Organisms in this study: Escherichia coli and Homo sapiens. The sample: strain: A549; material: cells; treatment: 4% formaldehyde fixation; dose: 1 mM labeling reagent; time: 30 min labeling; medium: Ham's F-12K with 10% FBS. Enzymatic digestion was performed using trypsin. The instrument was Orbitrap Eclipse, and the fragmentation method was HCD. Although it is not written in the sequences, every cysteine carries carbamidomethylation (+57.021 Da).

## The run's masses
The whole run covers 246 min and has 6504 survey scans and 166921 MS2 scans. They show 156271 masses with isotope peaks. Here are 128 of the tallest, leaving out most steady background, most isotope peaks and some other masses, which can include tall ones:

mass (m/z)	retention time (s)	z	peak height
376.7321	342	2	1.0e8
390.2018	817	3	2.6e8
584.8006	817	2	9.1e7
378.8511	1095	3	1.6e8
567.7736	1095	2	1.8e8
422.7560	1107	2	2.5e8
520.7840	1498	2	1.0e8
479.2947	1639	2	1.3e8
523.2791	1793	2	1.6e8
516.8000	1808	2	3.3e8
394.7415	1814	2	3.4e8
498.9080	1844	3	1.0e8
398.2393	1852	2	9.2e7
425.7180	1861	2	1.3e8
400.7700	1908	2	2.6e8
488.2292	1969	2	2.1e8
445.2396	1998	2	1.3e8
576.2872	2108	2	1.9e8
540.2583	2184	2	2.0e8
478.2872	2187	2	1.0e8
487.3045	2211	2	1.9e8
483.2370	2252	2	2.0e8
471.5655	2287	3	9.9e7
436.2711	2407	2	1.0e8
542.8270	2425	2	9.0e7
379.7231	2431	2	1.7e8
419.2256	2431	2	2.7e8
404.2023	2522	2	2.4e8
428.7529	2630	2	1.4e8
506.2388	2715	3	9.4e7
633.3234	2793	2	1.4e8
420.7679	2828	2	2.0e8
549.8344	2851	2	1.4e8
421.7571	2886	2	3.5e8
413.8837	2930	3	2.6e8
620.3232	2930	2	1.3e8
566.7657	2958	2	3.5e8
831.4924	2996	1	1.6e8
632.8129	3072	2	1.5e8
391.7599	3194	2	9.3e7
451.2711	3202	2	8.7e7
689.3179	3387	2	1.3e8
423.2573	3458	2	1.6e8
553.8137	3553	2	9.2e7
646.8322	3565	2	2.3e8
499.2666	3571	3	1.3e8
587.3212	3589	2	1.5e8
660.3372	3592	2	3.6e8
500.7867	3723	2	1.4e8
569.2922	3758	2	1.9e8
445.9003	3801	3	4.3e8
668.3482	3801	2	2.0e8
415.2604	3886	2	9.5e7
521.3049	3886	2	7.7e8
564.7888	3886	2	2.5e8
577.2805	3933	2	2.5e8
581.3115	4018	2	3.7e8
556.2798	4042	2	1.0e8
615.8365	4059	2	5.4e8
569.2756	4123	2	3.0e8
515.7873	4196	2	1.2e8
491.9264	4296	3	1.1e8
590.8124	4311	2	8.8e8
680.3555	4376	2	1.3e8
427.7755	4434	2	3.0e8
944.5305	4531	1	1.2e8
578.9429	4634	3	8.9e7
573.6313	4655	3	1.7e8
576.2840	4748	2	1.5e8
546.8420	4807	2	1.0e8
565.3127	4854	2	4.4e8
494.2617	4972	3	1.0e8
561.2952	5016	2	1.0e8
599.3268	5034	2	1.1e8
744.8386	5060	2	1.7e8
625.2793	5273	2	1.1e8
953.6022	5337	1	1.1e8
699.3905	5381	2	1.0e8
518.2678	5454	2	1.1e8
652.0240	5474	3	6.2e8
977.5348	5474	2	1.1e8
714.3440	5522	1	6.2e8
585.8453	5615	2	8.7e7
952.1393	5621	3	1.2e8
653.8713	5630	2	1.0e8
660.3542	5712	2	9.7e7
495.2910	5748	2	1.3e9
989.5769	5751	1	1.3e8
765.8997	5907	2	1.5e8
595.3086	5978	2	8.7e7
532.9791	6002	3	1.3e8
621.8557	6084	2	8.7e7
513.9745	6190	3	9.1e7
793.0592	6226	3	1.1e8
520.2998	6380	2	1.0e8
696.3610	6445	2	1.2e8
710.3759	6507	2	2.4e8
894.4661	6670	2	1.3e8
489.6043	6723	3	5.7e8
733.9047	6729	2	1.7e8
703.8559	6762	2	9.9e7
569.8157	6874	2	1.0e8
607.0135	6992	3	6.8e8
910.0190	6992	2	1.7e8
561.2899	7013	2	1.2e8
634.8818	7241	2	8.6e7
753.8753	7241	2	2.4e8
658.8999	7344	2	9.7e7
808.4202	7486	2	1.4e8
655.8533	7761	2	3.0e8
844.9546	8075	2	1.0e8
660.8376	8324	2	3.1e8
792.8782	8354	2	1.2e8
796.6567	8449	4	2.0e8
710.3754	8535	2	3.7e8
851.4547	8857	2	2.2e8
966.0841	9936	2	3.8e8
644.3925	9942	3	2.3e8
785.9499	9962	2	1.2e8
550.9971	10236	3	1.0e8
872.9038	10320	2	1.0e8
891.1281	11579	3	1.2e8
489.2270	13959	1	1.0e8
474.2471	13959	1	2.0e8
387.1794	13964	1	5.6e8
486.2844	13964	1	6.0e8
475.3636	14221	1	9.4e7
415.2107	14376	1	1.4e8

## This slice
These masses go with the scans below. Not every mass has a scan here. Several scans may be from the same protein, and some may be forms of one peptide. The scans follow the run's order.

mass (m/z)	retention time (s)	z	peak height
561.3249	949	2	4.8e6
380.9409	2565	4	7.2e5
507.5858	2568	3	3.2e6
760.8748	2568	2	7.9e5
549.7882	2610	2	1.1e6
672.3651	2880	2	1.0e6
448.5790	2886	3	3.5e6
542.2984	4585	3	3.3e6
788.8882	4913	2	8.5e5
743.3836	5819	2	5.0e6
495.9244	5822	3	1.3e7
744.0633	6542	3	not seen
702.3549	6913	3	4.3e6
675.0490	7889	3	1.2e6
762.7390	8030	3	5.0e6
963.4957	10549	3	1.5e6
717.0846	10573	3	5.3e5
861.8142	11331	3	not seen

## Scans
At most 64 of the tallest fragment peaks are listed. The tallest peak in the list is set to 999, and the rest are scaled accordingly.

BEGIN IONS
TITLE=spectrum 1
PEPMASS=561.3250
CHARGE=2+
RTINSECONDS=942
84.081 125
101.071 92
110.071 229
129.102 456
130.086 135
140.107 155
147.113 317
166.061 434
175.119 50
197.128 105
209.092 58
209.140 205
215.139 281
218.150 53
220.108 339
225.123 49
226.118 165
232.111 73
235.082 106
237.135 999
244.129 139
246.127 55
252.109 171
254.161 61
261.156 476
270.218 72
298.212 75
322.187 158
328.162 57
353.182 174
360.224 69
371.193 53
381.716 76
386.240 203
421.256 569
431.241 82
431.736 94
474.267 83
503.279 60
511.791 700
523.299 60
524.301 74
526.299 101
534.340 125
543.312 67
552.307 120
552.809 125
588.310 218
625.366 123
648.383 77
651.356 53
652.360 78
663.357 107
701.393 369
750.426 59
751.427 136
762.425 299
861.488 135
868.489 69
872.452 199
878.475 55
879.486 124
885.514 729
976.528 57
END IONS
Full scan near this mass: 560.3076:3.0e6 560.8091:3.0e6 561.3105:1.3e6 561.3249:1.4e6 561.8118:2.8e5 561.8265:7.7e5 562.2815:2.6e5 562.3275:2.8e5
Identified fragments:
147.113,y1 +K
261.156,y2 +N
360.224,y3 +V
474.267,y4 +N
588.310,y5 +N
701.393,y6 +I
885.514,y7 +K[+56.0262]
511.791,y8^2 +H
237.135,b2 +VH
421.256,b3 +K[+56.0262]
534.340,b4 +I
648.383,b5 +N
762.425,b6 +N
381.716,b6^2
861.488,b7 +V
129.102,y1-18
130.086,y1-17
244.129,y2-17
868.489,y7-17
503.279,y8-17^2
209.140,a2
552.809,prec-17^2
270.218,K[+56.0262]I-28 internal
298.212,K[+56.0262]I internal
322.187,HK[+56.0262] internal
328.162,NNV internal
526.299,K[+56.0262]INN internal
84.081,imm. K-17
110.071,imm. H
Sequences that fit:
#1 VHK[+56.0262]INNVNK (90%)

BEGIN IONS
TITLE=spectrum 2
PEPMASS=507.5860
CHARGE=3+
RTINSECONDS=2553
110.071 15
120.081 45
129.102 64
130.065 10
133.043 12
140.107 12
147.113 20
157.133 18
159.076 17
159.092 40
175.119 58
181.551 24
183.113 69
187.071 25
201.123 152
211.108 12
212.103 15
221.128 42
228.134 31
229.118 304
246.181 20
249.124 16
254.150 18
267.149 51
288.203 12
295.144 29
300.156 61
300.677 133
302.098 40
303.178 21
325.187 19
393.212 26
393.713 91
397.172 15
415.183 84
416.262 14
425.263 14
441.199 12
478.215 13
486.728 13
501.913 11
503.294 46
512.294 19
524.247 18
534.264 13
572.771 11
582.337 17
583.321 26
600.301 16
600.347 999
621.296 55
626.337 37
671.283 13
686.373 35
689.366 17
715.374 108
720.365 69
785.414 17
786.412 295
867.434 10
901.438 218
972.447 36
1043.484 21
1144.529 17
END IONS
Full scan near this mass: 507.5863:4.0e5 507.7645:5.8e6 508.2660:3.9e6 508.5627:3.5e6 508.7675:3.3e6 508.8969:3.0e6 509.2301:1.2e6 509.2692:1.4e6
Identified fragments:
175.119,y1 +R
288.203,y2 +L
425.263,y3 +H
512.294,y4 +S
626.337,y5 +N
972.447,y7 +WC
486.728,y7^2
1043.484,y8 +A
1144.529,y9 +T
572.771,y9^2
478.215,y7-17^2
501.913,prec-17^3
110.071,imm. H
120.081,imm. F
133.043,imm. C(cam)
159.092,imm. W
Sequences that fit:
#1 KTFTAWCNSHLR (90%)

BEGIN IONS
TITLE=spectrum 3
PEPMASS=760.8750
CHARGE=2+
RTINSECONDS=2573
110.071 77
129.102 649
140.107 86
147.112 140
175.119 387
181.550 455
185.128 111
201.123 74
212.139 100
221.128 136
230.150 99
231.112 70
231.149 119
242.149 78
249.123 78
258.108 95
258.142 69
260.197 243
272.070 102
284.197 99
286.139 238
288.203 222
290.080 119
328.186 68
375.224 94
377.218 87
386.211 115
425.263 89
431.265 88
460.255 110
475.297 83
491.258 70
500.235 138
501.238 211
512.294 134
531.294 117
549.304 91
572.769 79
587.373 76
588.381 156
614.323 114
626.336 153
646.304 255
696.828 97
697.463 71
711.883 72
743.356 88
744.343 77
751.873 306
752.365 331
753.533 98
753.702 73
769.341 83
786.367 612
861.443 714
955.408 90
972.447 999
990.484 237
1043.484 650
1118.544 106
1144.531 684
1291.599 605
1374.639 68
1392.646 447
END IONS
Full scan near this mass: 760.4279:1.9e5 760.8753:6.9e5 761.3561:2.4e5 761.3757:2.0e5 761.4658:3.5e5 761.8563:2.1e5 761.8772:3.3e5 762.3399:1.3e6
The same neutral mass as scan 2, at another charge and at about the same time. Recurring here: scan 2's y2, y3, y4, y5, y7, y8, y9 and y9^2.
Identified fragments:
175.119,y1 +R
288.203,y2 +L
425.263,y3 +H
512.294,y4 +S
626.336,y5 +N
786.367,y6 +C
972.447,y7 +W
1043.484,y8 +A
1144.531,y9 +T
572.769,y9^2
1291.599,y10 +F
646.304,y10^2
1392.646,y11 +T
696.828,y11^2
230.150,b2 +KT
377.218,b3 +F
549.304,b5 +TA
769.341,y6-17
1374.639,y11-18
212.139,b2-18
460.255,b4-18
531.294,b5-18
751.873,prec-18^2
752.365,prec-17^2
221.128,TF-28 internal
231.112,TF-18 internal
249.123,TF internal
110.071,imm. H
Sequences that fit:
#1 KTFTAWCNSHLR (99%)

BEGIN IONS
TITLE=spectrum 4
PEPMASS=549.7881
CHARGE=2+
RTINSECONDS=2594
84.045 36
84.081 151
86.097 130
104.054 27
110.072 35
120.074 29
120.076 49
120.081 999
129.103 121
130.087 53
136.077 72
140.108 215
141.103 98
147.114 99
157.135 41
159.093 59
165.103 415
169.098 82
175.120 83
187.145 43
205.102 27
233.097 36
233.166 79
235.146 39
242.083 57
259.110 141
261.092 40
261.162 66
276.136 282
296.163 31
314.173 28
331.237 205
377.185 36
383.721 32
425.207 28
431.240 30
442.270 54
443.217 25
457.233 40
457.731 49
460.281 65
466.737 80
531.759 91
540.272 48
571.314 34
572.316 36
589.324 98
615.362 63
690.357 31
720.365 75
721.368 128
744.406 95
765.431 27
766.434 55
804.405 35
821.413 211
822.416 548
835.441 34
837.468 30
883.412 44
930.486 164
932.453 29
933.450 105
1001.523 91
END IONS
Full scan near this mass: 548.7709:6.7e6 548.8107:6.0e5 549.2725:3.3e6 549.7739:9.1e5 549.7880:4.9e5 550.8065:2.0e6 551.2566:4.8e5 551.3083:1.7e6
Identified fragments:
175.120,y1 +R
431.240,y3 +QQ
615.362,y4 +K[+56.0262]
744.406,y5 +E
930.486,y6 +W
1001.523,y7 +A
169.098,b2 +PA
457.233,y6-17^2
141.103,a2
84.045,imm. E-18
159.093,imm. W
Sequences that fit:
#1 PAWEK[+56.0262]QQR (40%)

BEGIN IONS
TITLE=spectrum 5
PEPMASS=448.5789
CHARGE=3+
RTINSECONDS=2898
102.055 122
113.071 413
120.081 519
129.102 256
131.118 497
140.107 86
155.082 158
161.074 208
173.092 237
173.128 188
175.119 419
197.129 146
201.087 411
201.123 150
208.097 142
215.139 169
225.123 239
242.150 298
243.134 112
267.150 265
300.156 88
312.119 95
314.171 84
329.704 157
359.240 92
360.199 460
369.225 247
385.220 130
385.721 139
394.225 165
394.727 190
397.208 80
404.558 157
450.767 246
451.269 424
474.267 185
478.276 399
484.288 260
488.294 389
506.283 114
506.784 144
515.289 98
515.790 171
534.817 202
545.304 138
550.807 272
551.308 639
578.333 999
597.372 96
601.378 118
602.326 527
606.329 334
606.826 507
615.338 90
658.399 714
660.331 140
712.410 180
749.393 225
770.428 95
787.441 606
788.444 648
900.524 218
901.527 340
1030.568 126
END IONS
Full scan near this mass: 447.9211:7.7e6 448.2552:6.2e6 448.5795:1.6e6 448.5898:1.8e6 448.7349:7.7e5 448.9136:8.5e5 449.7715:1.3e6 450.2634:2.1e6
Identified fragments:
175.119,y1 +R
712.410,y7
478.276,y9^2 +SR
534.817,y10^2 +I
578.333,y11^2 +S
484.288,y5-17
161.074,a2
Sequences that fit:
#1 GMSISRPNAVVGR (90%)

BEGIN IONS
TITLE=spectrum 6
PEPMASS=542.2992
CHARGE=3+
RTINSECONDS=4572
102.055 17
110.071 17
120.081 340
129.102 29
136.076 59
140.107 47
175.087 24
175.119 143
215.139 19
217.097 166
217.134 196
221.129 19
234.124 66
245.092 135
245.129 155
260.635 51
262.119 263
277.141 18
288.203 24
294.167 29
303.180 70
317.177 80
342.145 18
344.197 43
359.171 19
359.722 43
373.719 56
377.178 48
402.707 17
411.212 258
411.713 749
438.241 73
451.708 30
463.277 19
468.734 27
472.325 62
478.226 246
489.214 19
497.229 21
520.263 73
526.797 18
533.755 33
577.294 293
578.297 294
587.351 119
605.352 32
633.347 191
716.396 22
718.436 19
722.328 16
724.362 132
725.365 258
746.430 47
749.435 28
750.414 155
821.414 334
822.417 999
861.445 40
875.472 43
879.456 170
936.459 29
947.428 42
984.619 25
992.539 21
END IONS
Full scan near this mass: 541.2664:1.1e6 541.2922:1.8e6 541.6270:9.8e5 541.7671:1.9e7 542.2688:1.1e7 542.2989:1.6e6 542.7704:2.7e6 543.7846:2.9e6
Identified fragments:
175.119,y1 +R
288.203,y2 +L
472.325,y3 +K[+56.0262]
587.351,y4 +D
750.414,y5 +Y
879.456,y6 +E
992.539,y7 +I
294.167,b2 +HR
520.263,b4 +PE
260.635,b4^2
633.347,b5 +L
317.177,b5^2
746.430,b6 +I
373.719,b6^2
875.472,b7 +E
438.241,b7^2
861.445,y6-18
277.141,b2-17
605.352,a5
718.436,a6
102.055,imm. E
110.071,imm. H
136.076,imm. Y
Sequences that fit:
#1 HRPELIEYDK[+56.0262]LR (90%)

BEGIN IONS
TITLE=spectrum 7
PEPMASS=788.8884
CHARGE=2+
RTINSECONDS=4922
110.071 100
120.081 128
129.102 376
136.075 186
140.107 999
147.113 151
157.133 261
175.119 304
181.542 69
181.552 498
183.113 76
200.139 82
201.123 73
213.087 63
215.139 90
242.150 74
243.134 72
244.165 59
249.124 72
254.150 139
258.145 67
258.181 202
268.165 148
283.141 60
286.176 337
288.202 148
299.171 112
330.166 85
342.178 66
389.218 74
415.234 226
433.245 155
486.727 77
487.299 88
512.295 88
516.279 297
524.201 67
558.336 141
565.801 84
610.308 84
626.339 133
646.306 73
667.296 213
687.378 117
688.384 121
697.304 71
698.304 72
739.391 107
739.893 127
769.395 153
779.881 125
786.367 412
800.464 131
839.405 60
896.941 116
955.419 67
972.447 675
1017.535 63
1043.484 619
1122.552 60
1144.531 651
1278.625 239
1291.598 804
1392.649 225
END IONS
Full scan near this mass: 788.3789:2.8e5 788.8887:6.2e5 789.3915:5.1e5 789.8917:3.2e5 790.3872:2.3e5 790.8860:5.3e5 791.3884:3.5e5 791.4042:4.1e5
Relative to scan 2, this peptide measures about 56.03 Da heavier. Recurring here: scan 2's y1, y2, y4, y5, y7, y7^2, y8 and y9.
Identified fragments:
175.119,y1 +R
288.202,y2 +L
512.295,y4 +SH
626.339,y5 +N
786.367,y6 +C
972.447,y7 +W
486.727,y7^2
1043.484,y8 +A
1144.531,y9 +T
1291.598,y10 +F
646.306,y10^2
1392.649,y11 +T
286.176,b2 +K[+56.0262]T
433.245,b3 +F
955.419,y7-17
268.165,b2-18
415.234,b3-18
516.279,b4-18
157.133,a1
258.181,a2
779.881,prec-18^2
249.124,TF internal
110.071,imm. H
120.081,imm. F
Sequences that fit:
#1 K[+56.0262]TFTAWCNSHLR (85%)

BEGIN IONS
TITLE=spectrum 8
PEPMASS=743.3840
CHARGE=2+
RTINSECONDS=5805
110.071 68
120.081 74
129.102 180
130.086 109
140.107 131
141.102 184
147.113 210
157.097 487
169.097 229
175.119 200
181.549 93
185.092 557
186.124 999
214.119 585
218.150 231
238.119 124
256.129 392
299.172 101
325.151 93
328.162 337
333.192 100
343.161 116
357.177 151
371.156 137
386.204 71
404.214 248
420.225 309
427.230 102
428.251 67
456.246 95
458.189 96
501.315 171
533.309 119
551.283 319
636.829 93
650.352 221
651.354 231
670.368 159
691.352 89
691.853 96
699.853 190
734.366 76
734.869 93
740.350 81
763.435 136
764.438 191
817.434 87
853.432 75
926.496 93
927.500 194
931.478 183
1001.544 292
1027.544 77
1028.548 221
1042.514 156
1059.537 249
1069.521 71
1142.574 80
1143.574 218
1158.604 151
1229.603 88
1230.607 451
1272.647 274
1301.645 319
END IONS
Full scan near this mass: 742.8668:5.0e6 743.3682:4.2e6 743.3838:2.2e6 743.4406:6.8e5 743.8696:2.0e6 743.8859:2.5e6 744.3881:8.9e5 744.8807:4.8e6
Identified fragments:
147.113,y1 +K
333.192,y2 +W
420.225,y3 +S
533.309,y4 +I
670.368,y5 +H
817.434,y6 +F
931.478,y7 +N
1059.537,y8 +Q
1158.604,y9 +V
1272.647,y10 +N
636.829,y10^2
214.119,b2 +NV
328.162,b3 +N
427.230,b4 +V
129.102,y1-18
130.086,y1-17
1042.514,y8-17
186.124,a2
734.869,prec-17^2
110.071,imm. H
120.081,imm. F
Sequences that fit:
#1 NVNVQNFHISWK (99%)
Apparently also in the isolation window: SPASDTYIVFGEAK, 2+, precursor 742.87. Ions: b2 185.092, y2 218.150, b3 256.129, b4 343.161, y4 404.214, b5 458.189, y5 551.283, y6 650.352, y7 763.435, y8 926.496, y9 1027.544, y10 1142.574, y11 1229.603

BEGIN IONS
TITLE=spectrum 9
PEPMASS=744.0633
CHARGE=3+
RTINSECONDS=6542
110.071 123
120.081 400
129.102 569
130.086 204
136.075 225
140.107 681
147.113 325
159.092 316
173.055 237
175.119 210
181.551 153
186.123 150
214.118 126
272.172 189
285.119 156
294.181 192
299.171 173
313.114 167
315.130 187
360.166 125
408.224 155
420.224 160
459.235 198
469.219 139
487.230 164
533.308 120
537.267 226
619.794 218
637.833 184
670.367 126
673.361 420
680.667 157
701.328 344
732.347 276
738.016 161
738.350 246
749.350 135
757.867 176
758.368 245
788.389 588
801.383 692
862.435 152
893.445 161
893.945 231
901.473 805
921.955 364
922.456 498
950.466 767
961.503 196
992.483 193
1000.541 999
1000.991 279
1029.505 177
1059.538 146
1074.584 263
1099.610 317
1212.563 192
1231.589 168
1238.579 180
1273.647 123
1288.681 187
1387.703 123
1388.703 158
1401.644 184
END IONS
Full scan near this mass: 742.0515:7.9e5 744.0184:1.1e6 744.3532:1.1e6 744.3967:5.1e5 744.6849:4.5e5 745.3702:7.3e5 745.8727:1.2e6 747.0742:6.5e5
Identified fragments:
147.113,y1 +K
420.224,y3 +SW
533.308,y4 +I
670.367,y5 +H
1059.538,y8 +QNF
129.102,y1-18
130.086,y1-17
110.071,imm. H
120.081,imm. F
136.075,imm. Y
159.092,imm. W
Sequences that fit:
#1 K[+56.0262]TAPYKNVNVQNFHISWK (35%)

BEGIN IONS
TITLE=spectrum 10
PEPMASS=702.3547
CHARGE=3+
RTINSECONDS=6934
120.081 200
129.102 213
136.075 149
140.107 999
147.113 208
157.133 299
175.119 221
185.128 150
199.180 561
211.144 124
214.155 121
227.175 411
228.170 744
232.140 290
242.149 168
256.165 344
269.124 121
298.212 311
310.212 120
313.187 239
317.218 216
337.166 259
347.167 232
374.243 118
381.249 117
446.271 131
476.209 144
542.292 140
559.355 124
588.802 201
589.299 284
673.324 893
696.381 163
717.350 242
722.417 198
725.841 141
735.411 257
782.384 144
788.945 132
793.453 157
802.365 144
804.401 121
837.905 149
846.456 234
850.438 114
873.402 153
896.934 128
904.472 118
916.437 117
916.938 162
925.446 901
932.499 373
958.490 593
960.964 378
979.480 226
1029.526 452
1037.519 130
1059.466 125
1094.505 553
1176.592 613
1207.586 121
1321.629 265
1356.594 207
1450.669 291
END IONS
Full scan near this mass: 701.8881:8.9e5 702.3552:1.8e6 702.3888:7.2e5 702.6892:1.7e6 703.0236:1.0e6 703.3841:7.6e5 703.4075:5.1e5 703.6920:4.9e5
Identified fragments:
147.113,y1 +K
317.218,y3 +GL
735.411,y6 +FRD
850.438,y7 +D
979.480,y8 +E
1094.505,y9 +D
1207.586,y10 +I
1321.629,y11 +N
1450.669,y12 +E
725.841,y12^2
782.384,y13^2 +I
896.934,y15^2 +TQ
925.446,y16^2 +G
960.964,y17^2 +A
256.165,b2 +K[+56.0262]A
313.187,b3 +G
542.292,b5 +TQ
129.102,y1-18
837.905,y14-17^2
916.437,y16-18^2
916.938,y16-17^2
157.133,a1
228.170,a2
120.081,imm. F
Sequences that fit:
#1 K[+56.0262]AGTQIENIDEDFRDGLK (85%)

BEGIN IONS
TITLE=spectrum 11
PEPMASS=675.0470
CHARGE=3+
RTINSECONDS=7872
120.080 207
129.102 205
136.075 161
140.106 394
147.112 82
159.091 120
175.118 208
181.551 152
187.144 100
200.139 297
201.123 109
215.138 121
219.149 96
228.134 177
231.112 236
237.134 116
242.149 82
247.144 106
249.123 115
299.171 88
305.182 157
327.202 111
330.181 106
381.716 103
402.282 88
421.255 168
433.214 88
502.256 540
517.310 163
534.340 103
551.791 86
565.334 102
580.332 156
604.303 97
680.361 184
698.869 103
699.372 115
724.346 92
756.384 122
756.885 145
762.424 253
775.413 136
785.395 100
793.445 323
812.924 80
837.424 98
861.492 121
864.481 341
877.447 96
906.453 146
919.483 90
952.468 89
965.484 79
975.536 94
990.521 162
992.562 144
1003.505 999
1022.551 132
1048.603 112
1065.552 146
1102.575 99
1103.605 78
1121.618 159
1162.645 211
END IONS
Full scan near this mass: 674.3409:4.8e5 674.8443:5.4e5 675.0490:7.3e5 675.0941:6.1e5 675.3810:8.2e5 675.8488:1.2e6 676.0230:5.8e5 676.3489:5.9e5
Compared with scan 1, the neutral mass is about 901.48 Da heavier. Recurring here: that scan's b2, b3, b4, b6, b6^2, b7 and y1. Moved by the same mass: scan 1's y2 to 1162.645 (y10 here).
Identified fragments:
147.112,y1 +K
305.182,y3 +AS
565.334,y5 +FI
680.361,y6 +D
793.445,y7 +L
864.481,y8 +A
1048.603,y9 +K[+56.0262]
1162.645,y10 +N
237.134,b2 +VH
421.255,b3 +K[+56.0262]
534.340,b4 +I
762.424,b6 +NN
381.716,b6^2
861.492,b7 +V
975.536,b8 +N
580.332,b9^2 +K[+56.0262]
129.102,y1-18
201.123,y4-17^2
517.310,b4-17
120.080,imm. F
Sequences that fit:
#1 VHK[+56.0262]INNVNK[+56.0262]ALDFIASK (90%)

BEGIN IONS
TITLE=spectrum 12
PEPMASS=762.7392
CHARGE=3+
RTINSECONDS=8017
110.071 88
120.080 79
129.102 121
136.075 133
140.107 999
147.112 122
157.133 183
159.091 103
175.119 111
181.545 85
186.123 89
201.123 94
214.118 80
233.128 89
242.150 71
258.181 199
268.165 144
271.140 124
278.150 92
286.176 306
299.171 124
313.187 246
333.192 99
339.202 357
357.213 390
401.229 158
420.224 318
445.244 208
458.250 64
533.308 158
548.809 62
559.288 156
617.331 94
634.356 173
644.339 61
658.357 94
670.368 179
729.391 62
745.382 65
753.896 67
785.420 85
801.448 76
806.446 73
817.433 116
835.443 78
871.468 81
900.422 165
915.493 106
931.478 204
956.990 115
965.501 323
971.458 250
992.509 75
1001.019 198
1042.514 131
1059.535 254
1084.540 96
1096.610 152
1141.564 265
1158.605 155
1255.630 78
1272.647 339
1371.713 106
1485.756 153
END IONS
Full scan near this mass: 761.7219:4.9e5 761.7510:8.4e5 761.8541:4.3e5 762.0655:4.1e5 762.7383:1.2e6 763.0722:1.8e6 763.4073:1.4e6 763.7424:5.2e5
Relative to scan 8, the neutral mass is about 800.44 Da heavier. Shared peaks include that scan's y3, y4, y5, y6, y7, y8, y9 and y10.
Identified fragments:
147.112,y1 +K
333.192,y2 +W
420.224,y3 +S
533.308,y4 +I
670.368,y5 +H
817.433,y6 +F
931.478,y7 +N
1059.535,y8 +Q
1158.605,y9 +V
1272.647,y10 +N
1371.713,y11 +V
1485.756,y12 +N
835.443,y13^2 +K[+56.0262]
965.501,y15^2 +PY
1001.019,y16^2 +A
286.176,b2 +[+56.0262]-KT
357.213,b3 +A
617.331,b5 +PY
801.448,b6 +K[+56.0262]
401.229,b6^2
915.493,b7 +N
458.250,b7^2
129.102,y1-18
1042.514,y8-17
1255.630,y10-17
956.990,y15-17^2
992.509,y16-17^2
268.165,b2-18
339.202,b3-18
157.133,a1
258.181,a2
186.123,NV-28 internal
201.123,IS internal
214.118,NV internal
299.171,K[+56.0262]N internal
313.187,VNV internal
445.244,PYK[+56.0262] internal
559.288,PYK[+56.0262]N internal
658.357,PYK[+56.0262]NV internal
110.071,imm. H
120.080,imm. F
136.075,imm. Y
159.091,imm. W
Sequences that fit:
#1 [+56.0262]-KTAPYK[+56.0262]NVNVQNFHISWK (50%)
#2 K[+56.0262]TAPYK[+56.0262]NVNVQNFHISWK (40%)
Localization is not certain.

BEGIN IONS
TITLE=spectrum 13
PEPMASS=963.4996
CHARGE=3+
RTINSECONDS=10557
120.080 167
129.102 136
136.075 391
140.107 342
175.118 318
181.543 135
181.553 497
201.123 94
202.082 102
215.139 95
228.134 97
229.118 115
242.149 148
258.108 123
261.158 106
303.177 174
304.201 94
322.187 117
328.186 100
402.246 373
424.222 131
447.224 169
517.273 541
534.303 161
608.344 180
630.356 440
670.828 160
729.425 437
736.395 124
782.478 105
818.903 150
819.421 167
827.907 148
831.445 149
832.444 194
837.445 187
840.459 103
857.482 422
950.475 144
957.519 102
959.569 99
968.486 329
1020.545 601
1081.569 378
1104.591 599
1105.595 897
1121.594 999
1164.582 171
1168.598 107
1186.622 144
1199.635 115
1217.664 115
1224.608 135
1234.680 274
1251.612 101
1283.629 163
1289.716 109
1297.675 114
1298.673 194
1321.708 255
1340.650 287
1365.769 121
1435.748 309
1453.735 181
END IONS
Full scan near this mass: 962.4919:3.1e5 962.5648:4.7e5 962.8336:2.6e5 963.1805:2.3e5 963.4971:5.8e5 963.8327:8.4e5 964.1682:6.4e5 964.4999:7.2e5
Identified fragments:
175.118,y1 +R
303.177,y2 +Q
402.246,y3 +V
517.273,y4 +D
630.356,y5 +L
729.425,y6 +V
857.482,y7 +Q
1020.545,y8 +Y
1121.594,y9 +T
1234.680,y10 +L
1321.708,y11 +S
1435.748,y12 +N
322.187,b3 +IAH
736.395,b6 +TK[+56.0262]E
837.445,b7 +T
968.486,b8 +M
1081.569,b9 +L
1168.598,b10 +S
1283.629,b11 +D
1340.650,b12 +G
670.828,b12^2
1453.735,b13 +L
827.907,b15^2 +NS
840.459,y7-17
950.475,b8-18
818.903,b15-18^2
201.123,LS internal
202.082,NS internal
215.139,LT internal
228.134,LN internal
229.118,LD internal
328.186,VLD internal
136.075,imm. Y
Sequences that fit:
#1 IAHTK[+56.0262]ETMLSDGLNSLTYQVLDVQR (90%)

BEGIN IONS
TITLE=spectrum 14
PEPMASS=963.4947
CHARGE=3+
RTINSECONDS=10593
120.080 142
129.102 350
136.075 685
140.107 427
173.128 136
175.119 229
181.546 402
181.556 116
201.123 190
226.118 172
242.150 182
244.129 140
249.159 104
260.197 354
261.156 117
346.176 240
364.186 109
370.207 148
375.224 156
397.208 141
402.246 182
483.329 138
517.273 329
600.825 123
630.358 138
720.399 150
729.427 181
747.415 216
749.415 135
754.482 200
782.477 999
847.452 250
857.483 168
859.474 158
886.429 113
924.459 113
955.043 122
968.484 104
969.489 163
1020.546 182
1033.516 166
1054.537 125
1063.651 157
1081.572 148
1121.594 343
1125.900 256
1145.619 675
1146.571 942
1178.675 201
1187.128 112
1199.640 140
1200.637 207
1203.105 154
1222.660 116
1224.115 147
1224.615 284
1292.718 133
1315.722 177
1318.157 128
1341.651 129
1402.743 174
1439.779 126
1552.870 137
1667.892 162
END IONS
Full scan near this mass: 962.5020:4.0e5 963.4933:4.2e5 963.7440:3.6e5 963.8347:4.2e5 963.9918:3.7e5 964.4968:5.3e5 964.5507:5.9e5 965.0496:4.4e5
Identified fragments:
175.119,y1 +R
402.246,y3 +VQ
517.273,y4 +D
630.358,y5 +L
729.427,y6 +V
857.483,y7 +Q
1020.546,y8 +Y
1121.594,y9 +T
968.484,b8
1081.572,b9 +L
1224.615,y21-18^2
136.075,imm. Y
Sequences that fit:
#1 IAHTK[+56.0262]ETMLSDGLNSLTYQVLDVQR (25%)

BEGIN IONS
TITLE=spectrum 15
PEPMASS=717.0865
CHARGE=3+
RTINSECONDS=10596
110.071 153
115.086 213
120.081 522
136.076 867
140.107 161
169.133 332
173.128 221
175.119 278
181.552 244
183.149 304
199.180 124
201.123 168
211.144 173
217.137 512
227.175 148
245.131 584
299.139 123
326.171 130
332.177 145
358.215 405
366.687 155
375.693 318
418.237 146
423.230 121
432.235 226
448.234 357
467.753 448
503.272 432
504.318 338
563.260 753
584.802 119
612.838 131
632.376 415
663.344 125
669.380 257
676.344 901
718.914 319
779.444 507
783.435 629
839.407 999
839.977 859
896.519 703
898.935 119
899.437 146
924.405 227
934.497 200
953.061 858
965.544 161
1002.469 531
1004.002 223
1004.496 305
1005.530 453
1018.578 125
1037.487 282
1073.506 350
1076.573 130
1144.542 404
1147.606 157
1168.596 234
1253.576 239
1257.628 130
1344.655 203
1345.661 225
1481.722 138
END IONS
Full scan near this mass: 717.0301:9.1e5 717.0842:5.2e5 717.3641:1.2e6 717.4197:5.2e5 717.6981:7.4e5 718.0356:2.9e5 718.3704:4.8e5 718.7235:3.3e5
Identified fragments:
175.119,y1 +R
612.838,y10^2
669.380,y11^2 +I
718.914,y12^2 +V
783.435,y13^2 +E
839.977,y14^2 +L
896.519,y15^2 +L
953.061,y16^2 +L
1018.578,y17^2 +M
245.131,b2 +LM
358.215,b3 +L
217.137,a2
Sequences that fit:
#1 LMLLLEVISGERLPK[+56.0262]PER (50%)

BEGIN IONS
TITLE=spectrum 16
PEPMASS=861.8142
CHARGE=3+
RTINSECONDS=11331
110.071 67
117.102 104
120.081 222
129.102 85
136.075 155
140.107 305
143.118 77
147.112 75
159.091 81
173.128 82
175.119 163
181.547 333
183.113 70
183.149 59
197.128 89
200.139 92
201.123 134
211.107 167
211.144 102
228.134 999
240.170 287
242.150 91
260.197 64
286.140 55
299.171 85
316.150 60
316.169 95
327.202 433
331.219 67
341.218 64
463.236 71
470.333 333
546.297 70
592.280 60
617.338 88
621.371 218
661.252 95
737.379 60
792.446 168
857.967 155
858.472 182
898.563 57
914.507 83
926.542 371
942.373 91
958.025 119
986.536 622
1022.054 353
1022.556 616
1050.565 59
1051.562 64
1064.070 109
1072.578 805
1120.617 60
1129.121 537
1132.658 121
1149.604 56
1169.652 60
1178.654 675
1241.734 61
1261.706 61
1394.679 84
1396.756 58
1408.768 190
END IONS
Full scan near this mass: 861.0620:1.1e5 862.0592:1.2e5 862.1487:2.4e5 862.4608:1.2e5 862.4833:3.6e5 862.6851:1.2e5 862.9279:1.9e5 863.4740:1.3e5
Identified fragments:
175.119,y1 +R
331.219,y2 +R
1241.734,y10
621.371,y10^2
792.446,y14^2
857.967,y15^2 +M
914.507,y16^2 +L
958.025,y17^2 +S
986.536,y18^2 +G
1022.054,y19^2 +A
1072.578,y20^2 +T
1129.121,y21^2 +L
1178.654,y22^2 +V
228.134,b2 +VQ
327.202,b3 +V
1396.756,y12-17
1064.070,y20-17^2
1169.652,y22-18^2
211.107,b2-17
200.139,a2
173.128,SL-28 internal
183.113,SL-18 internal
201.123,SL internal
242.150,QL internal
286.140,LGD internal
341.218,QVL internal
858.472,y15^2 iso1
1022.556,y19^2 iso1
Sequences that fit:
#1 VQVLTAGSLMGLGDIISQQLVERR (99%)

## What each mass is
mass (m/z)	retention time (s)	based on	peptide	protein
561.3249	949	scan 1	VHK[+56.0262]INNVNK	ACTN4
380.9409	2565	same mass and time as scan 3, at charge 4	KTFTAWCNSHLR	ACTN4 (or a close relative)
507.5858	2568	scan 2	KTFTAWCNSHLR	ACTN4 (or a close relative)
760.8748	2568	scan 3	KTFTAWCNSHLR	ACTN4 (or a close relative)
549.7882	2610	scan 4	PAWEK[+56.0262]QQR (only a guess)	ACTN4 (or a close relative), if the peptide is right
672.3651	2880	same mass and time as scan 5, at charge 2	GMSISRPNAVVGR	B4GALT1
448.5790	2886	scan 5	GMSISRPNAVVGR	B4GALT1
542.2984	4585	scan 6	HRPELIEYDK[+56.0262]LR	ACTN4
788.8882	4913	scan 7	K[+56.0262]TFTAWCNSHLR	ACTN4 (or a close relative)
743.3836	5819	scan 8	NVNVQNFHISWK	ACTN4
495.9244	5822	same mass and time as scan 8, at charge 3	NVNVQNFHISWK	ACTN4
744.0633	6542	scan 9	K[+56.0262]TAPYKNVNVQNFHISWK (only a guess)	ACTN4, if the peptide is right
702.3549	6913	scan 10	K[+56.0262]AGTQIENIDEDFRDGLK	ACTN4
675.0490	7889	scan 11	VHK[+56.0262]INNVNK[+56.0262]ALDFIASK	ACTN4
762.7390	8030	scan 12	[+56.0262]-KTAPYK[+56.0262]NVNVQNFHISWK (site uncertain)	ACTN4
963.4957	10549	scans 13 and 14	IAHTK[+56.0262]ETMLSDGLNSLTYQVLDVQR	B4GALT1
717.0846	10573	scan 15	LMLLLEVISGERLPK[+56.0262]PER (uncertain)	ACTN4, if the peptide is right
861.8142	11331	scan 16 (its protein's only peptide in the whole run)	VQVLTAGSLMGLGDIISQQLVERR	MPV17 (rests on one peptide)

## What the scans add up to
- Scans 1, 2, 3, 6, 7, 8, 10, 11 and 12: 7 peptides of Alpha-actinin-4 (ACTN4, O43707). These scans cover residues 54-83, 106-122, 176-193 and 205-216 of its 911 residues. 1 of the peptides could also come from a close relative. Scans 4, 9 and 15 may belong here too.
- Scans 5 and 13: 2 peptides of Beta-1,4-galactosyltransferase 1 (B4GALT1, P15291). These scans cover residues 325-337 and 359-383 of its 398 residues. Scan 14 may belong here too.